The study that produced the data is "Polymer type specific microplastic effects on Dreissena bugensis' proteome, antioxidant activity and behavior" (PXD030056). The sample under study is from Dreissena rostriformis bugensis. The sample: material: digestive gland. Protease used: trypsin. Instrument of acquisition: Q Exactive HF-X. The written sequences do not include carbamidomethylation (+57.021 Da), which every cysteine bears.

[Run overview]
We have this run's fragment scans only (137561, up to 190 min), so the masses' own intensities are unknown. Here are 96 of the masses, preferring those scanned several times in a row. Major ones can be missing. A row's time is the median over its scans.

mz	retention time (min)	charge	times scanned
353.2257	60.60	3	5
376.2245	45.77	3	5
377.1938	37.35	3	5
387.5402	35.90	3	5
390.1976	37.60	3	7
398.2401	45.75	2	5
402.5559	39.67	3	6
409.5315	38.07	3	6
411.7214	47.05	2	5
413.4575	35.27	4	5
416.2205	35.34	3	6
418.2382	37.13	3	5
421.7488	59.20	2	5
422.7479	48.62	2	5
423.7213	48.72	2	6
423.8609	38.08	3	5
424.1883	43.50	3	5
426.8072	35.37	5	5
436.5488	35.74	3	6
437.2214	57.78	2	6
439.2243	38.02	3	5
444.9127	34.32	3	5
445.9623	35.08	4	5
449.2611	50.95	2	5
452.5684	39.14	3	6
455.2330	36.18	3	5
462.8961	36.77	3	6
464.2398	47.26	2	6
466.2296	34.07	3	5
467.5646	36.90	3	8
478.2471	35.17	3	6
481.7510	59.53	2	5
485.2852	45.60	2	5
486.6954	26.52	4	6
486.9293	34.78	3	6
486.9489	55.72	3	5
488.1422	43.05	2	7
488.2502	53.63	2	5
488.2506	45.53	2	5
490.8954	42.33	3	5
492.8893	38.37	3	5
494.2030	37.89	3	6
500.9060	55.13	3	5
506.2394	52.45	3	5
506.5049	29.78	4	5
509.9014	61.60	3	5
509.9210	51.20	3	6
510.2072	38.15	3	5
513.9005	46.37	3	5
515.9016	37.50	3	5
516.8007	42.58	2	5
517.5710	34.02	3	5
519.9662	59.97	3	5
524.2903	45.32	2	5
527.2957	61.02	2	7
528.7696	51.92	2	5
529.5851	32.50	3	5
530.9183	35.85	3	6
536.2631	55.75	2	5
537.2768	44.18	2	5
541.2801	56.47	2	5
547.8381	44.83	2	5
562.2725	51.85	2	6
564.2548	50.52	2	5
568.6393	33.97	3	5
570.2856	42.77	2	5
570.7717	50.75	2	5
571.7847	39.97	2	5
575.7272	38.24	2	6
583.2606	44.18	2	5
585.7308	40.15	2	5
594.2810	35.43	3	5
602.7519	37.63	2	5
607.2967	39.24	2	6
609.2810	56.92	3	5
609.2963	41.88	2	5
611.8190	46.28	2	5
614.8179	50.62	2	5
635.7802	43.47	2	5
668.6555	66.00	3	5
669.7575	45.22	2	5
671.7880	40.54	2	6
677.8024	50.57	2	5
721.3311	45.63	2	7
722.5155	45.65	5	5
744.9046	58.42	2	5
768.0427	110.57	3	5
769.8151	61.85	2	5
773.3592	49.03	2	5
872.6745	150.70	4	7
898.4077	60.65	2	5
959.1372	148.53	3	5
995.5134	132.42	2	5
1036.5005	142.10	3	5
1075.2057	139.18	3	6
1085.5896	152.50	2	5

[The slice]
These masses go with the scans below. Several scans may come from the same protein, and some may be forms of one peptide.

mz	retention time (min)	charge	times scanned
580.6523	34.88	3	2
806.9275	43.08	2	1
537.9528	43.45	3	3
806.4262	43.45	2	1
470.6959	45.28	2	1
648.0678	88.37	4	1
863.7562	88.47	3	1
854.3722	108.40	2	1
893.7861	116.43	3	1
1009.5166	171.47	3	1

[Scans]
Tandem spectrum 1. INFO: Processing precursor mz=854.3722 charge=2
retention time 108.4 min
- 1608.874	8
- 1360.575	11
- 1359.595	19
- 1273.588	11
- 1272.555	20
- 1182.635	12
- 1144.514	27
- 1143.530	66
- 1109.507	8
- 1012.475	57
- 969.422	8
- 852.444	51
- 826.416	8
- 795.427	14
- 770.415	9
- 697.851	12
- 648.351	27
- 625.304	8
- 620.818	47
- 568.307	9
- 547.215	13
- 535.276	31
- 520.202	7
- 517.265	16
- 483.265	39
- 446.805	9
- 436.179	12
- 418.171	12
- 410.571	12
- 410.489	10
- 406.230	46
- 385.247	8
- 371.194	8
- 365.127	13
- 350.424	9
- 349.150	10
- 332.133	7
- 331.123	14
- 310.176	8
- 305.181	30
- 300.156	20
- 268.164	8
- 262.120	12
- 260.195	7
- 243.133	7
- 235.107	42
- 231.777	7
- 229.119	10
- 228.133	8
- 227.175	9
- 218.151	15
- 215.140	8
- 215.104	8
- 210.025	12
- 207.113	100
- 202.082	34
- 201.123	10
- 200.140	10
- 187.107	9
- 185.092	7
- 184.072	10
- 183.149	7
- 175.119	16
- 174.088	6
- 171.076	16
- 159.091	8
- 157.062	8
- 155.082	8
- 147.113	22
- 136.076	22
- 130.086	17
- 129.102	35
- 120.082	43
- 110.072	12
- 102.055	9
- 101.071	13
Matched peaks: 102.055 [immonium E] | 120.082 [immonium F] | 129.102 [y1-H2O+] | 130.086 [y1-NH3+] | 147.113 [y1+] | 174.088 [internal-NS-CO] | 184.072 [internal-NS-H2O] | 200.140 [y2-H2O+] | 201.123 [y2-NH3+] | 202.082 [internal-NS] | 207.113 [a2+] | 215.140 [internal-LE-CO] | 218.151 [y2+] | 235.107 [b2+] | 243.133 [internal-LE] | 262.120 [internal-FN] | 305.181 [y3+] | 331.123 [internal-NSE] | 349.150 [b3+] | 365.127 [internal-CGF] | 406.230 [y4+] | 418.171 [b4-H2O+] | 436.179 [b4+] | 517.265 [y5-H2O+] | 535.276 [y5+] | 547.215 [b5-H2O+] | 648.351 [y6+] | 795.427 [y7+] | 852.444 [y8+] | 1012.475 [y9+] | 1143.530 [y10+] | 1272.555 [y11+] | 1359.595 [y12+]
Possible peptides:
- SFNSEMCGFLETSAK - very high

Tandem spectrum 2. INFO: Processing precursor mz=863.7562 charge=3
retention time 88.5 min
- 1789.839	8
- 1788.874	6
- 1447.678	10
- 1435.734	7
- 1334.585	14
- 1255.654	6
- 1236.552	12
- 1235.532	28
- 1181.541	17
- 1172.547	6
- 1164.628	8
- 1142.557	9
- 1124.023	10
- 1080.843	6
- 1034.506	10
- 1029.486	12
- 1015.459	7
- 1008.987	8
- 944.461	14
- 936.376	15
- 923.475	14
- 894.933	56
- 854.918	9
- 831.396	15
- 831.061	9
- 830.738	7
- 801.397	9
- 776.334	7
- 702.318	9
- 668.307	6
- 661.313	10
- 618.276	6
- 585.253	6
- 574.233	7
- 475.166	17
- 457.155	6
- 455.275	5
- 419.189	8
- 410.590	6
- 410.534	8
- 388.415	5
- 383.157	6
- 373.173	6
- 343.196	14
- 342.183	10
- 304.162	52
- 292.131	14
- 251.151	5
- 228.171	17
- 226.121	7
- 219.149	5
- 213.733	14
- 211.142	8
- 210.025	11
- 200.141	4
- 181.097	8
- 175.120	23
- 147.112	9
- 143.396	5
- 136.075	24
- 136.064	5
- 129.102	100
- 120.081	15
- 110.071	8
Matched peaks: 175.120 [y1+] | 211.142 [b2-NH3+] | 228.171 [b2+] | 304.162 [y2+] | 342.183 [internal-PMI] | 343.196 [b3+] | 419.189 [y3+] | 475.166 [internal-DTEE] | 618.276 [y10++] | 661.313 [y5+] | 702.318 [b6+] | 776.334 [y6+] | 801.397 [b7+] | 894.933 [y15++] | 936.376 [y7+] | 944.461 [y16++] | 1008.987 [y17++] | 1029.486 [b9+] | 1124.023 [y19++] | 1142.557 [b10+] | 1172.547 [y20-H2O++] | 1181.541 [y20++] | 1235.532 [y10+] | 1255.654 [b11+] | 1334.585 [y11+] | 1447.678 [y12+] | 1788.874 [y15+]
Possible peptides:
- VKDTEEVPMILVGNKCDLEDER - very high

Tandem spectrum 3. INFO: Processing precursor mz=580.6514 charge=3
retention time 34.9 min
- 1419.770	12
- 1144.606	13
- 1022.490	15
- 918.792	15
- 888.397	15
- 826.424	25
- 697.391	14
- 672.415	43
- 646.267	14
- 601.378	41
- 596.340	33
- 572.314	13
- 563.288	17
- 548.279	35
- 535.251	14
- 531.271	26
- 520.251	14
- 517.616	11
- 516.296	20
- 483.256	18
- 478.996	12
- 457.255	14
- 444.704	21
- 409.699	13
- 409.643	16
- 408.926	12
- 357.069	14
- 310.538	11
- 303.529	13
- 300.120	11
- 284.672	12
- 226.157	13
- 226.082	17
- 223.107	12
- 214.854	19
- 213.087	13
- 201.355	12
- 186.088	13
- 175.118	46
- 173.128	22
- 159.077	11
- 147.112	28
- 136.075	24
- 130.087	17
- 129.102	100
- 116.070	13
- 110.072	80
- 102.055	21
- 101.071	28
Matched peaks: 101.071 [immonium Q] | 102.055 [immonium E] | 129.102 [y1-H2O+] | 130.087 [y1-NH3+] | 147.112 [y1+] | 226.157 [b2+] | 483.256 [b5+] | 596.340 [b6+] | 601.378 [y5+] | 672.415 [y6+] | 697.391 [b7+] | 826.424 [b8+] | 1144.606 [y10+]
Possible peptides:
- KPEGAITENQANAIRK - very high

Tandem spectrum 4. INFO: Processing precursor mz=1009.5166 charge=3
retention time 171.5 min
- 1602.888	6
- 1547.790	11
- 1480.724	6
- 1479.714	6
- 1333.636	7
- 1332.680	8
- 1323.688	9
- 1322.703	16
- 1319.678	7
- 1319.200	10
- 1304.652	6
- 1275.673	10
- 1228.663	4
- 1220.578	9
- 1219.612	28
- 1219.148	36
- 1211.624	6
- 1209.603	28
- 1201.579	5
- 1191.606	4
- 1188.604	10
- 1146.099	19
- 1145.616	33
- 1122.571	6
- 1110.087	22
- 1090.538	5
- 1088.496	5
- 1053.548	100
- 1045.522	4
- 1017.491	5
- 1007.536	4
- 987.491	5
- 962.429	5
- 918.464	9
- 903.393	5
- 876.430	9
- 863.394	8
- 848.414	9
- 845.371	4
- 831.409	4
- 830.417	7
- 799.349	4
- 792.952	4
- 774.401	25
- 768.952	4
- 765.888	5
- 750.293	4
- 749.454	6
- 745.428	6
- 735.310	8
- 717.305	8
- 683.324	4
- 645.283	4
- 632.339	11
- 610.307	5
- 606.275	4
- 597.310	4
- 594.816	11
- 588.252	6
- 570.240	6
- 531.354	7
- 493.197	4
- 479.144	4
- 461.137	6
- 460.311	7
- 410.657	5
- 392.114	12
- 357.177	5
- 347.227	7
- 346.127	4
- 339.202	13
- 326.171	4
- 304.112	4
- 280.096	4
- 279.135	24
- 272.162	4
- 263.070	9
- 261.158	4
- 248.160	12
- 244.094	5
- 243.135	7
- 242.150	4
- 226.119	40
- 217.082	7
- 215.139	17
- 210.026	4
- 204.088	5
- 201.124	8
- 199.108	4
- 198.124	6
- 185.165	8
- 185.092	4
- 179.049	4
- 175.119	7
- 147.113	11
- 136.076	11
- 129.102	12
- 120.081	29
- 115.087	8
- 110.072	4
Matched peaks: nothing assigned
Possible peptides: none found

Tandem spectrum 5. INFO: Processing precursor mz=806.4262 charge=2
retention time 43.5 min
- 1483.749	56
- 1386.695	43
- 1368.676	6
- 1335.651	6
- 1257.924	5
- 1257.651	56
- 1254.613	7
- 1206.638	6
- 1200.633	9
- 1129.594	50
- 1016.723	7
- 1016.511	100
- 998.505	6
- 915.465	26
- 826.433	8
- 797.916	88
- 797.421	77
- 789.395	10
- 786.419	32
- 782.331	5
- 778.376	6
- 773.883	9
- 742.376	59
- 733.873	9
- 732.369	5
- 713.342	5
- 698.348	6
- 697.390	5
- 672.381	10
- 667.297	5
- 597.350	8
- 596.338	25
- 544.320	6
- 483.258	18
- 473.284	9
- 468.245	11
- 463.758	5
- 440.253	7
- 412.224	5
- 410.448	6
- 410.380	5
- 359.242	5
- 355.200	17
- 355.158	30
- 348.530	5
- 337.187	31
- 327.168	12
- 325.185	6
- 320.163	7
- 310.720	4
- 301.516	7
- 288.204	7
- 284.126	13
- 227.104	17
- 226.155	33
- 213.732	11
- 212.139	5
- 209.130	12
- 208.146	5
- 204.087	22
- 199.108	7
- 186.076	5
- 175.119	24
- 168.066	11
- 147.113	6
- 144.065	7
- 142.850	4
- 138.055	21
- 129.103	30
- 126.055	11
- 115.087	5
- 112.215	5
Compared with scan 3, this peptide measures about 128.09 Da lighter. Recurring here: that scan's b2+, b5+, b6+, b7+ and b8+. Shifted by that mass: scan 3's y5+ to 473.284 (y4+ here), y6+ to 544.320 (y5+ here), y10+ to 1016.511 (y9+ here).
Matched peaks: 175.119 [y1+] | 199.108 [internal-PE-CO] | 208.146 [b2-H2O+] | 209.130 [b2-NH3+] | 226.155 [b2+] | 227.104 [internal-PE] | 284.126 [internal-PEG] | 288.204 [y2+] | 337.187 [b3-H2O+] | 355.200 [b3+] | 359.242 [y3+] | 412.224 [b4+] | 468.245 [internal-PEGAI] | 473.284 [y4+] | 483.258 [b5+] | 544.320 [y5+] | 596.338 [b6+] | 672.381 [y6+] | 697.390 [b7+] | 733.873 [y14-NH3++] | 742.376 [y14++] | 786.419 [y7+] | 797.421 [p-H2O++] | 797.916 [p-NH3++] | 826.433 [b8+] | 915.465 [y8+] | 998.505 [y9-H2O+] | 1016.511 [y9+] | 1129.594 [y10+] | 1200.633 [y11+] | 1257.651 [y12+] | 1368.676 [y13-H2O+] | 1386.695 [y13+] | 1483.749 [y14+]
Possible peptides:
- KPEGAITENQANAIR - very high

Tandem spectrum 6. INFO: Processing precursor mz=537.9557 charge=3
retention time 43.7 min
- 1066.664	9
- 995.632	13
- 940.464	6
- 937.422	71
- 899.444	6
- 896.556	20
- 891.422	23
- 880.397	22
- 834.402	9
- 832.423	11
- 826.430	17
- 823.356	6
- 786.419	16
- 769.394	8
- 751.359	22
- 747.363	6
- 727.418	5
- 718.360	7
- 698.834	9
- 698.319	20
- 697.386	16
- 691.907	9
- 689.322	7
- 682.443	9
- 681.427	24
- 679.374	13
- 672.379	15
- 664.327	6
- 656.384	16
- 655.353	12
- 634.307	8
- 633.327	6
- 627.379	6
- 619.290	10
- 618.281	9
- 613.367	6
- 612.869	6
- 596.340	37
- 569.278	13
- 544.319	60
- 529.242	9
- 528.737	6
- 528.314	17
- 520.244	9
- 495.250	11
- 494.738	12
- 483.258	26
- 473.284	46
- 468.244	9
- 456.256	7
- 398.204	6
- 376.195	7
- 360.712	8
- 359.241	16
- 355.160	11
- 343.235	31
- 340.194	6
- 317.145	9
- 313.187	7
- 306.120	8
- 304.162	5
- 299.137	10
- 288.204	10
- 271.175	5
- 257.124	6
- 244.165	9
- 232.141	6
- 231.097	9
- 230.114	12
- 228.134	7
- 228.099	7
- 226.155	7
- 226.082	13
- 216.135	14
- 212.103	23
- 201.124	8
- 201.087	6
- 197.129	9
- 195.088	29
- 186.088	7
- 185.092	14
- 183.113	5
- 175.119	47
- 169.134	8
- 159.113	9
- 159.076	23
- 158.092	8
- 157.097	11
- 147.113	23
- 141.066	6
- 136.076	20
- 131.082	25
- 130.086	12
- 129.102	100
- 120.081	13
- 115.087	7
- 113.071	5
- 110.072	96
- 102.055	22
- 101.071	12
Same neutral mass as scan 5, at another charge and at about the same time. The peaks in common include scan 5's b8+, y1+, y2+, y3+, y4+, y5+, y6+ and y7+.
Matched peaks: 101.071 [immonium Q] | 102.055 [immonium E] | 158.092 [y1-NH3+] | 175.119 [y1+] | 226.155 [b2+] | 257.124 [internal-ANA] | 271.175 [y2-NH3+] | 288.204 [y2+] | 340.194 [b7-H2O++] | 355.160 [internal-PEGA] | 359.241 [y3+] | 456.256 [y4-NH3+] | 468.244 [internal-PEGAI] | 473.284 [y4+] | 483.258 [b5+] | 544.319 [y5+] | 596.340 [b6+] | 655.353 [y6-NH3+] | 672.379 [y6+] | 679.374 [b7-H2O+] | 697.386 [b7+] | 769.394 [y7-NH3+] | 786.419 [y7+] | 826.430 [b8+] | 940.464 [b9+]
Possible peptides:
- KPEGAITENQANAIR - very high
Likely co-fragmented peptide: HGESMMNLR [z=2] - 195.088 [b2+] | 664.327 [y5+] | 751.359 [y6+] | 880.397 [y7+] | 937.422 [y8+]

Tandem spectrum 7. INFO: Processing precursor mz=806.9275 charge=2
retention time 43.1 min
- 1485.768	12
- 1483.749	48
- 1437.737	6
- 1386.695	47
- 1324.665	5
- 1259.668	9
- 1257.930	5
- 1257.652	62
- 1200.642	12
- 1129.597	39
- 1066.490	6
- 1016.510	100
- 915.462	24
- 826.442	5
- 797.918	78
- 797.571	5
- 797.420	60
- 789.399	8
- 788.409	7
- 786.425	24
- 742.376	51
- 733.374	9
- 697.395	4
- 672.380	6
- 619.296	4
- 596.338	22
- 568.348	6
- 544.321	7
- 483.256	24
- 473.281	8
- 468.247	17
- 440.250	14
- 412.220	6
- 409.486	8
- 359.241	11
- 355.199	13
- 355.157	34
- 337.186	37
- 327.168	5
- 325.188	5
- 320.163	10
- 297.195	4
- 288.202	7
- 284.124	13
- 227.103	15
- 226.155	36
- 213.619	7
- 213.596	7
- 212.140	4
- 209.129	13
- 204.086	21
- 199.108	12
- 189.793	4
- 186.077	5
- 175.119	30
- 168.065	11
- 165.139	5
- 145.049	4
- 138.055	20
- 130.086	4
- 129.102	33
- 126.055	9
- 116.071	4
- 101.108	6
Matched peaks: 101.108 [a1+] | 175.119 [y1+] | 199.108 [internal-PE-CO] | 209.129 [b2-NH3+] | 226.155 [b2+] | 227.103 [internal-PE] | 284.124 [internal-PEG] | 288.202 [y2+] | 337.186 [b3-H2O+] | 355.199 [b3+] | 359.241 [y3+] | 412.220 [b4+] | 468.247 [internal-PEGAI] | 473.281 [y4+] | 483.256 [b5+] | 544.321 [y5+] | 568.348 [a6+] | 596.338 [b6+] | 672.380 [y6+] | 697.395 [b7+] | 733.374 [y14-H2O++] | 742.376 [y14++] | 786.425 [y7+] | 797.420 [p-H2O++] | 797.918 [p-NH3++] | 826.442 [b8+] | 915.462 [y8+] | 1016.510 [y9+] | 1129.597 [y10+] | 1200.642 [y11+] | 1257.652 [y12+] | 1324.665 [b13+] | 1386.695 [y13+] | 1437.737 [b14+] | 1483.749 [y14+]
Possible peptides:
- KPEGAITENQANAIR at M+1 - very high

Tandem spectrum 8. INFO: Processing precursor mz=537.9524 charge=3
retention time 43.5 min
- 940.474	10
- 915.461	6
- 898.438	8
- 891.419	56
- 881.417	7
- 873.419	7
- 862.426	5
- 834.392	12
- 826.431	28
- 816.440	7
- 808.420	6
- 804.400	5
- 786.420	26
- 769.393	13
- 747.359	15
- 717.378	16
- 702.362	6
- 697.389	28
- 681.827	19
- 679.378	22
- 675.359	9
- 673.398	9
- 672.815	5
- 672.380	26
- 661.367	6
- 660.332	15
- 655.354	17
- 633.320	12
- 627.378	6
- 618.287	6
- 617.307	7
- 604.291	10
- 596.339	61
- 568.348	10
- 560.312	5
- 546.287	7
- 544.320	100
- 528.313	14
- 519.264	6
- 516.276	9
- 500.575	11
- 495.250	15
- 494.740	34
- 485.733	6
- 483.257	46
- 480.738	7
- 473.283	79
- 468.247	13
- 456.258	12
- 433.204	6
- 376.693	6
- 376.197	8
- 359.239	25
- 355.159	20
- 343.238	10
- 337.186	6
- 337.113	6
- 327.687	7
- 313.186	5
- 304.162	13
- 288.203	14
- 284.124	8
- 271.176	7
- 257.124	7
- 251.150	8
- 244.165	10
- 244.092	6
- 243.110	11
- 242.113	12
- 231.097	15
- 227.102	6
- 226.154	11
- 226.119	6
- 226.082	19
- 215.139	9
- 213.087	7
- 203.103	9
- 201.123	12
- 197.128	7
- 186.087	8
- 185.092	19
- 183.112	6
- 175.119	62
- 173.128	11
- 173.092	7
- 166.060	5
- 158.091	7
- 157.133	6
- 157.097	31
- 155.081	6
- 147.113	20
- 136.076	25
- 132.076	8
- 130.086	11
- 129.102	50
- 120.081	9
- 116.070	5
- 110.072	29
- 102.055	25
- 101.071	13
The same neutral mass as scan 5, in a different charge state and at about the same time. Recurring here: that scan's y1+, y2+, y3+, y4+, y5+, y6+, y7+ and y8+.
Matched peaks: 101.071 [immonium Q] | 102.055 [immonium E] | 158.091 [y1-NH3+] | 175.119 [y1+] | 186.087 [internal-AN] | 197.128 [internal-IT-H2O] | 203.103 [internal-TE-CO] | 213.087 [internal-TE-H2O] | 215.139 [internal-IT] | 226.082 [internal-EN-H2O] | 226.154 [b2+] | 227.102 [internal-PE] | 231.097 [internal-TE] | 243.110 [internal-NQ] | 244.092 [internal-EN] | 257.124 [internal-ANA] | 271.176 [y2-NH3+] | 284.124 [internal-PEG] | 288.203 [y2+] | 337.186 [b3-H2O+] | 355.159 [internal-PEGA] | 359.239 [y3+] | 456.258 [y4-NH3+] | 468.247 [internal-PEGAI] | 473.283 [y4+] | 483.257 [b5+] | 544.320 [y5+] | 568.348 [a6+] | 596.339 [b6+] | 655.354 [y6-NH3+] | 672.380 [y6+] | 679.378 [b7-H2O+] | 697.389 [b7+] | 769.393 [y7-NH3+] | 786.420 [y7+] | 808.420 [b8-H2O+] | 826.431 [b8+] | 898.438 [y8-NH3+] | 915.461 [y8+] | 940.474 [b9+]
Possible peptides:
- KPEGAITENQANAIR - very high

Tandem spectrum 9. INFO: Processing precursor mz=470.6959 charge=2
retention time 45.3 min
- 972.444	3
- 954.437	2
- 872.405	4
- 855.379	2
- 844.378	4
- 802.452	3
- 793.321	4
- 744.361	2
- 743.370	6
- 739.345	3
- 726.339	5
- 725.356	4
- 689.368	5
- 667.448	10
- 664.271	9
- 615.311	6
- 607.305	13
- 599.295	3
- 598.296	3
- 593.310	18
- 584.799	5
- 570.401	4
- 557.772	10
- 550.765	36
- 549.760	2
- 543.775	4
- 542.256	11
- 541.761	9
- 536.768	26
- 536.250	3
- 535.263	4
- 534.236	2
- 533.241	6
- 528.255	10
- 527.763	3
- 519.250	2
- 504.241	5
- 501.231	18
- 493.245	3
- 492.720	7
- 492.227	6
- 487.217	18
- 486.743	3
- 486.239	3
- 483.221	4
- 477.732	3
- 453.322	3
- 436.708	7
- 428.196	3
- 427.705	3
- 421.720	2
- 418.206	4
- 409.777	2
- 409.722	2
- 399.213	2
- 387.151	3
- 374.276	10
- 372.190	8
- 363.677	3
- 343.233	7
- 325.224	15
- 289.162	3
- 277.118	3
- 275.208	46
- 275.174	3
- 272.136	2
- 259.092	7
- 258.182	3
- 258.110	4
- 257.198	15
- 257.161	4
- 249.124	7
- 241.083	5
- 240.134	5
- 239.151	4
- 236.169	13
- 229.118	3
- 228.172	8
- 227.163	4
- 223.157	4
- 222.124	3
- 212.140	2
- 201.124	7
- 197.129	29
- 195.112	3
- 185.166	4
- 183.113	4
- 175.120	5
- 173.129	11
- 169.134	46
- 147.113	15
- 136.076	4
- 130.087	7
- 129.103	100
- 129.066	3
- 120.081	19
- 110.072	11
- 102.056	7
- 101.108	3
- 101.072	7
Matched peaks: 102.056 [immonium E] | 120.081 [immonium F] | 175.120 [y1+] | 249.124 [a2+] | 258.110 [y4-H2O++] | 272.136 [y2-NH3+] | 277.118 [b2+] | 289.162 [y2+] | 418.206 [y3+] | 533.241 [y4+] | 664.271 [y5+] | 793.321 [y6+]
Possible peptides:
- FEMDENR - high

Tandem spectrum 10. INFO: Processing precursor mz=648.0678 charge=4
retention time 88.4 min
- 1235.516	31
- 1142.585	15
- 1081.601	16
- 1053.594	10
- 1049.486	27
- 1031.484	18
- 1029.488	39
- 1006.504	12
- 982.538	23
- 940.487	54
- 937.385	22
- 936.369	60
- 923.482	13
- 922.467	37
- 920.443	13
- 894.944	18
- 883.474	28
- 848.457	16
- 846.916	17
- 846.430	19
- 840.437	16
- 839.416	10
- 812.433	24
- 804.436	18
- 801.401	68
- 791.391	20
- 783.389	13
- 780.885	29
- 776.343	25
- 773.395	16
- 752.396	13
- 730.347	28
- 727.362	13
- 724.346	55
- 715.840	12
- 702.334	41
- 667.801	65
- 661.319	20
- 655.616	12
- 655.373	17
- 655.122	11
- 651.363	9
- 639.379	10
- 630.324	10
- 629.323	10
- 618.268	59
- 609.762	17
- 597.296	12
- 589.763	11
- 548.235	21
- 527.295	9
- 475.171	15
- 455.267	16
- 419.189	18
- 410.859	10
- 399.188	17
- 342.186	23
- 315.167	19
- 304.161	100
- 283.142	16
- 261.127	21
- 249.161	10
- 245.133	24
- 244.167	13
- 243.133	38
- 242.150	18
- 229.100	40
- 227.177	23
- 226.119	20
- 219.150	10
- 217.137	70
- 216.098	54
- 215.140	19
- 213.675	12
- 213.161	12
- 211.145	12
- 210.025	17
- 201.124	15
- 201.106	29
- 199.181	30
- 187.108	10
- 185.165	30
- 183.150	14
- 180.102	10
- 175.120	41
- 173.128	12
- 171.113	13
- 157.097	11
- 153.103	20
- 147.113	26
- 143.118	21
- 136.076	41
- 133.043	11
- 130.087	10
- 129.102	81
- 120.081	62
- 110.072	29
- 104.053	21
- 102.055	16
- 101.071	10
Same neutral mass as scan 2, in a different charge state and at about the same time. Shared peaks include scan 2's y2+, y3+, y5+, y6+, y7+, y10+, y10++ and y15++.
Matched peaks: 102.055 [immonium E] | 104.053 [immonium M] | 133.043 [immonium C(cam)] | 175.120 [y1+] | 211.145 [b2-NH3+] | 304.161 [y2+] | 342.186 [internal-PMI] | 419.189 [y3+] | 455.267 [internal-PMIL] | 475.171 [internal-DTEE] | 548.235 [y4+] | 589.763 [y9++] | 609.762 [y10-NH3++] | 618.268 [y10++] | 661.319 [y5+] | 667.801 [y11++] | 702.334 [b6+] | 715.840 [y12-NH3++] | 724.346 [y12++] | 776.343 [y6+] | 780.885 [y13++] | 783.389 [b7-H2O+] | 801.401 [b7+] | 894.944 [y15++] | 936.369 [y7+] | 1029.488 [b9+] | 1142.585 [b10+] | 1235.516 [y10+]
Possible peptides:
- VKDTEEVPMILVGNKCDLEDER - very high

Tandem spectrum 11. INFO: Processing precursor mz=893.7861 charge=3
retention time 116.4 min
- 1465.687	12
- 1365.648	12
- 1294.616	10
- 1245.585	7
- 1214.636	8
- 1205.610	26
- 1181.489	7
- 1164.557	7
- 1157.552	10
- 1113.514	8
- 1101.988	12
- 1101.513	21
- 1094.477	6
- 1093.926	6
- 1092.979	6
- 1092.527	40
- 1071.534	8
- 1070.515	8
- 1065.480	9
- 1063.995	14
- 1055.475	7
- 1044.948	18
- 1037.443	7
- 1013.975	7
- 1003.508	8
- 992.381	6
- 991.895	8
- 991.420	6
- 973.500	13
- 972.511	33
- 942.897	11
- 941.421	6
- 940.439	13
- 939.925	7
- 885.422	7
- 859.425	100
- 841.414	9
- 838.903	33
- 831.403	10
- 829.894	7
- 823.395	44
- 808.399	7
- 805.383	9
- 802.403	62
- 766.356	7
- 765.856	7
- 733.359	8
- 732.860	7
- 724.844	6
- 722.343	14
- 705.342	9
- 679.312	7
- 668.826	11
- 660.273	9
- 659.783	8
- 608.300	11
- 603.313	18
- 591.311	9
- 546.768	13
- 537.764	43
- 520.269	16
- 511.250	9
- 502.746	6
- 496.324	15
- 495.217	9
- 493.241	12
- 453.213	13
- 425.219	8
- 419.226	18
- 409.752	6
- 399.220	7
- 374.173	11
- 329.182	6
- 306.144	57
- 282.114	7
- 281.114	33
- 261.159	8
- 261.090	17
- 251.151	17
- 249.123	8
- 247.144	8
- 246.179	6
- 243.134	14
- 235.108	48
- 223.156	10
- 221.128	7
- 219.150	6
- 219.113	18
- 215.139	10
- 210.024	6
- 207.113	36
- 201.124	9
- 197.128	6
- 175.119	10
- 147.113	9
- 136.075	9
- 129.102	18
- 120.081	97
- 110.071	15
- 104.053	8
Matched peaks: 104.053 [immonium M] | 110.071 [immonium H] | 223.156 [a2+] | 251.151 [b2+] | 329.182 [internal-INT] | 374.173 [internal-IME] | 495.217 [b4+] | 511.250 [b9++] | 537.764 [b10-H2O++] | 546.768 [b10++] | 603.313 [b11++] | 608.300 [b5+] | 668.826 [b12++] | 722.343 [b6+] | 724.844 [b13-NH3++] | 733.359 [b13++] | 805.383 [b7-H2O+] | 823.395 [b7+] | 1071.534 [b20-NH3++] | 1092.527 [b10+] | 1205.610 [b11+] | 1214.636 [y12+] | 1465.687 [b13+]
Possible peptides:
- HIEDINTPTAIMELKIGPNATGSQE - high

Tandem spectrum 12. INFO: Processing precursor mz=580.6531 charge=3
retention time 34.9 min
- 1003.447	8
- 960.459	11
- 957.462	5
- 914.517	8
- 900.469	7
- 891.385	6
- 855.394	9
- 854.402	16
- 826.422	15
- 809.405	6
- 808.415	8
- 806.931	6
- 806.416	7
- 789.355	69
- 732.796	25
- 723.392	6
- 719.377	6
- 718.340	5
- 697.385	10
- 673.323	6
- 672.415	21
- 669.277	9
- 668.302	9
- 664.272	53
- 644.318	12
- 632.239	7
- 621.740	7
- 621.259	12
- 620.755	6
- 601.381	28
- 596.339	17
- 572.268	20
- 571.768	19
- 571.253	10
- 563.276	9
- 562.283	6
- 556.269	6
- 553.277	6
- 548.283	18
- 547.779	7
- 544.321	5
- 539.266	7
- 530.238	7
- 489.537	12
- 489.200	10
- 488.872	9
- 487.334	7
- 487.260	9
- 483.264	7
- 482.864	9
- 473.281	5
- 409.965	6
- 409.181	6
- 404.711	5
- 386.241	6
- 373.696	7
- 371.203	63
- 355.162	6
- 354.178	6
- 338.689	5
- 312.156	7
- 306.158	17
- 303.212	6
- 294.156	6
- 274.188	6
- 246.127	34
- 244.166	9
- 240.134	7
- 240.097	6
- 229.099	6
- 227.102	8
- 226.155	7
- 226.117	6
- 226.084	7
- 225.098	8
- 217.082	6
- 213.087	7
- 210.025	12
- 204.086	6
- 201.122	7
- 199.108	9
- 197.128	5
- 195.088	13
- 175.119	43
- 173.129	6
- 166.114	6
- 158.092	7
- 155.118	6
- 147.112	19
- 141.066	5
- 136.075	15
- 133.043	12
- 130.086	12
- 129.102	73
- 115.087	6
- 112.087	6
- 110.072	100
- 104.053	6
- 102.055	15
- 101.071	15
Same precursor as scan 3 and at about the same time. The peaks in common include that scan's b2+, b5+, b6+, b7+, b8+, y1+, y5+ and y6+.
Matched peaks: 101.071 [immonium Q] | 102.055 [immonium E] | 112.087 [immonium R-NH3] | 129.102 [y1-H2O+] | 130.086 [y1-NH3+] | 147.112 [y1+] | 226.155 [b2+] | 244.166 [y4++] | 303.212 [y2+] | 404.711 [b8-H2O++] | 483.264 [b5+] | 487.334 [y4+] | 596.339 [b6+] | 601.381 [y5+] | 672.415 [y6+] | 697.385 [b7+] | 719.377 [b14++] | 806.416 [y15++] | 808.415 [b8-H2O+] | 809.405 [b8-NH3+] | 826.422 [b8+] | 914.517 [y8+]
Possible peptides:
- KPEGAITENQANAIRK - very high

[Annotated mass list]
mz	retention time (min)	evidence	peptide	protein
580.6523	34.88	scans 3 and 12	KPEGAITENQANAIRK	COMM domain-containing protein 1 (A0A9D4LJI4)
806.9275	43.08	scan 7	KPEGAITENQANAIR at M+1	COMM domain-containing protein 1 (A0A9D4LJI4)
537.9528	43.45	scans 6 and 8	KPEGAITENQANAIR	COMM domain-containing protein 1 (A0A9D4LJI4)
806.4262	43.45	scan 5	KPEGAITENQANAIR	COMM domain-containing protein 1 (A0A9D4LJI4)
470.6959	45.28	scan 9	FEMDENR	COMM domain-containing protein 1 (A0A9D4LJI4)
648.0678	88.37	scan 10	VKDTEEVPMILVGNKCDLEDER	small monomeric GTPase (A0A9D4GQZ5)
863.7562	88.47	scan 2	VKDTEEVPMILVGNKCDLEDER	small monomeric GTPase (A0A9D4GQZ5)
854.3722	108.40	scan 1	SFNSEMCGFLETSAK	small monomeric GTPase (A0A9D4GQZ5)
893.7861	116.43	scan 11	HIEDINTPTAIMELKIGPNATGSQE	COMM domain-containing protein 1 (A0A9D4LJI4)
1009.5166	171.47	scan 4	unknown	-

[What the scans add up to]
- Scans 1, 2 and 10: 2 peptides of small monomeric GTPase (DPMN_121582, A0A9D4GQZ5, Dreissena polymorpha). These scans cover residues 103-124 and 137-151 of its 187 residues.
- Scans 3, 5, 6, 7, 8, 9, 11 and 12: 4 peptides of COMM domain-containing protein 1 (DPMN_101748, A0A9D4LJI4, Dreissena polymorpha). These scans cover residues 78-93, 131-155 and 161-167 of its 188 residues.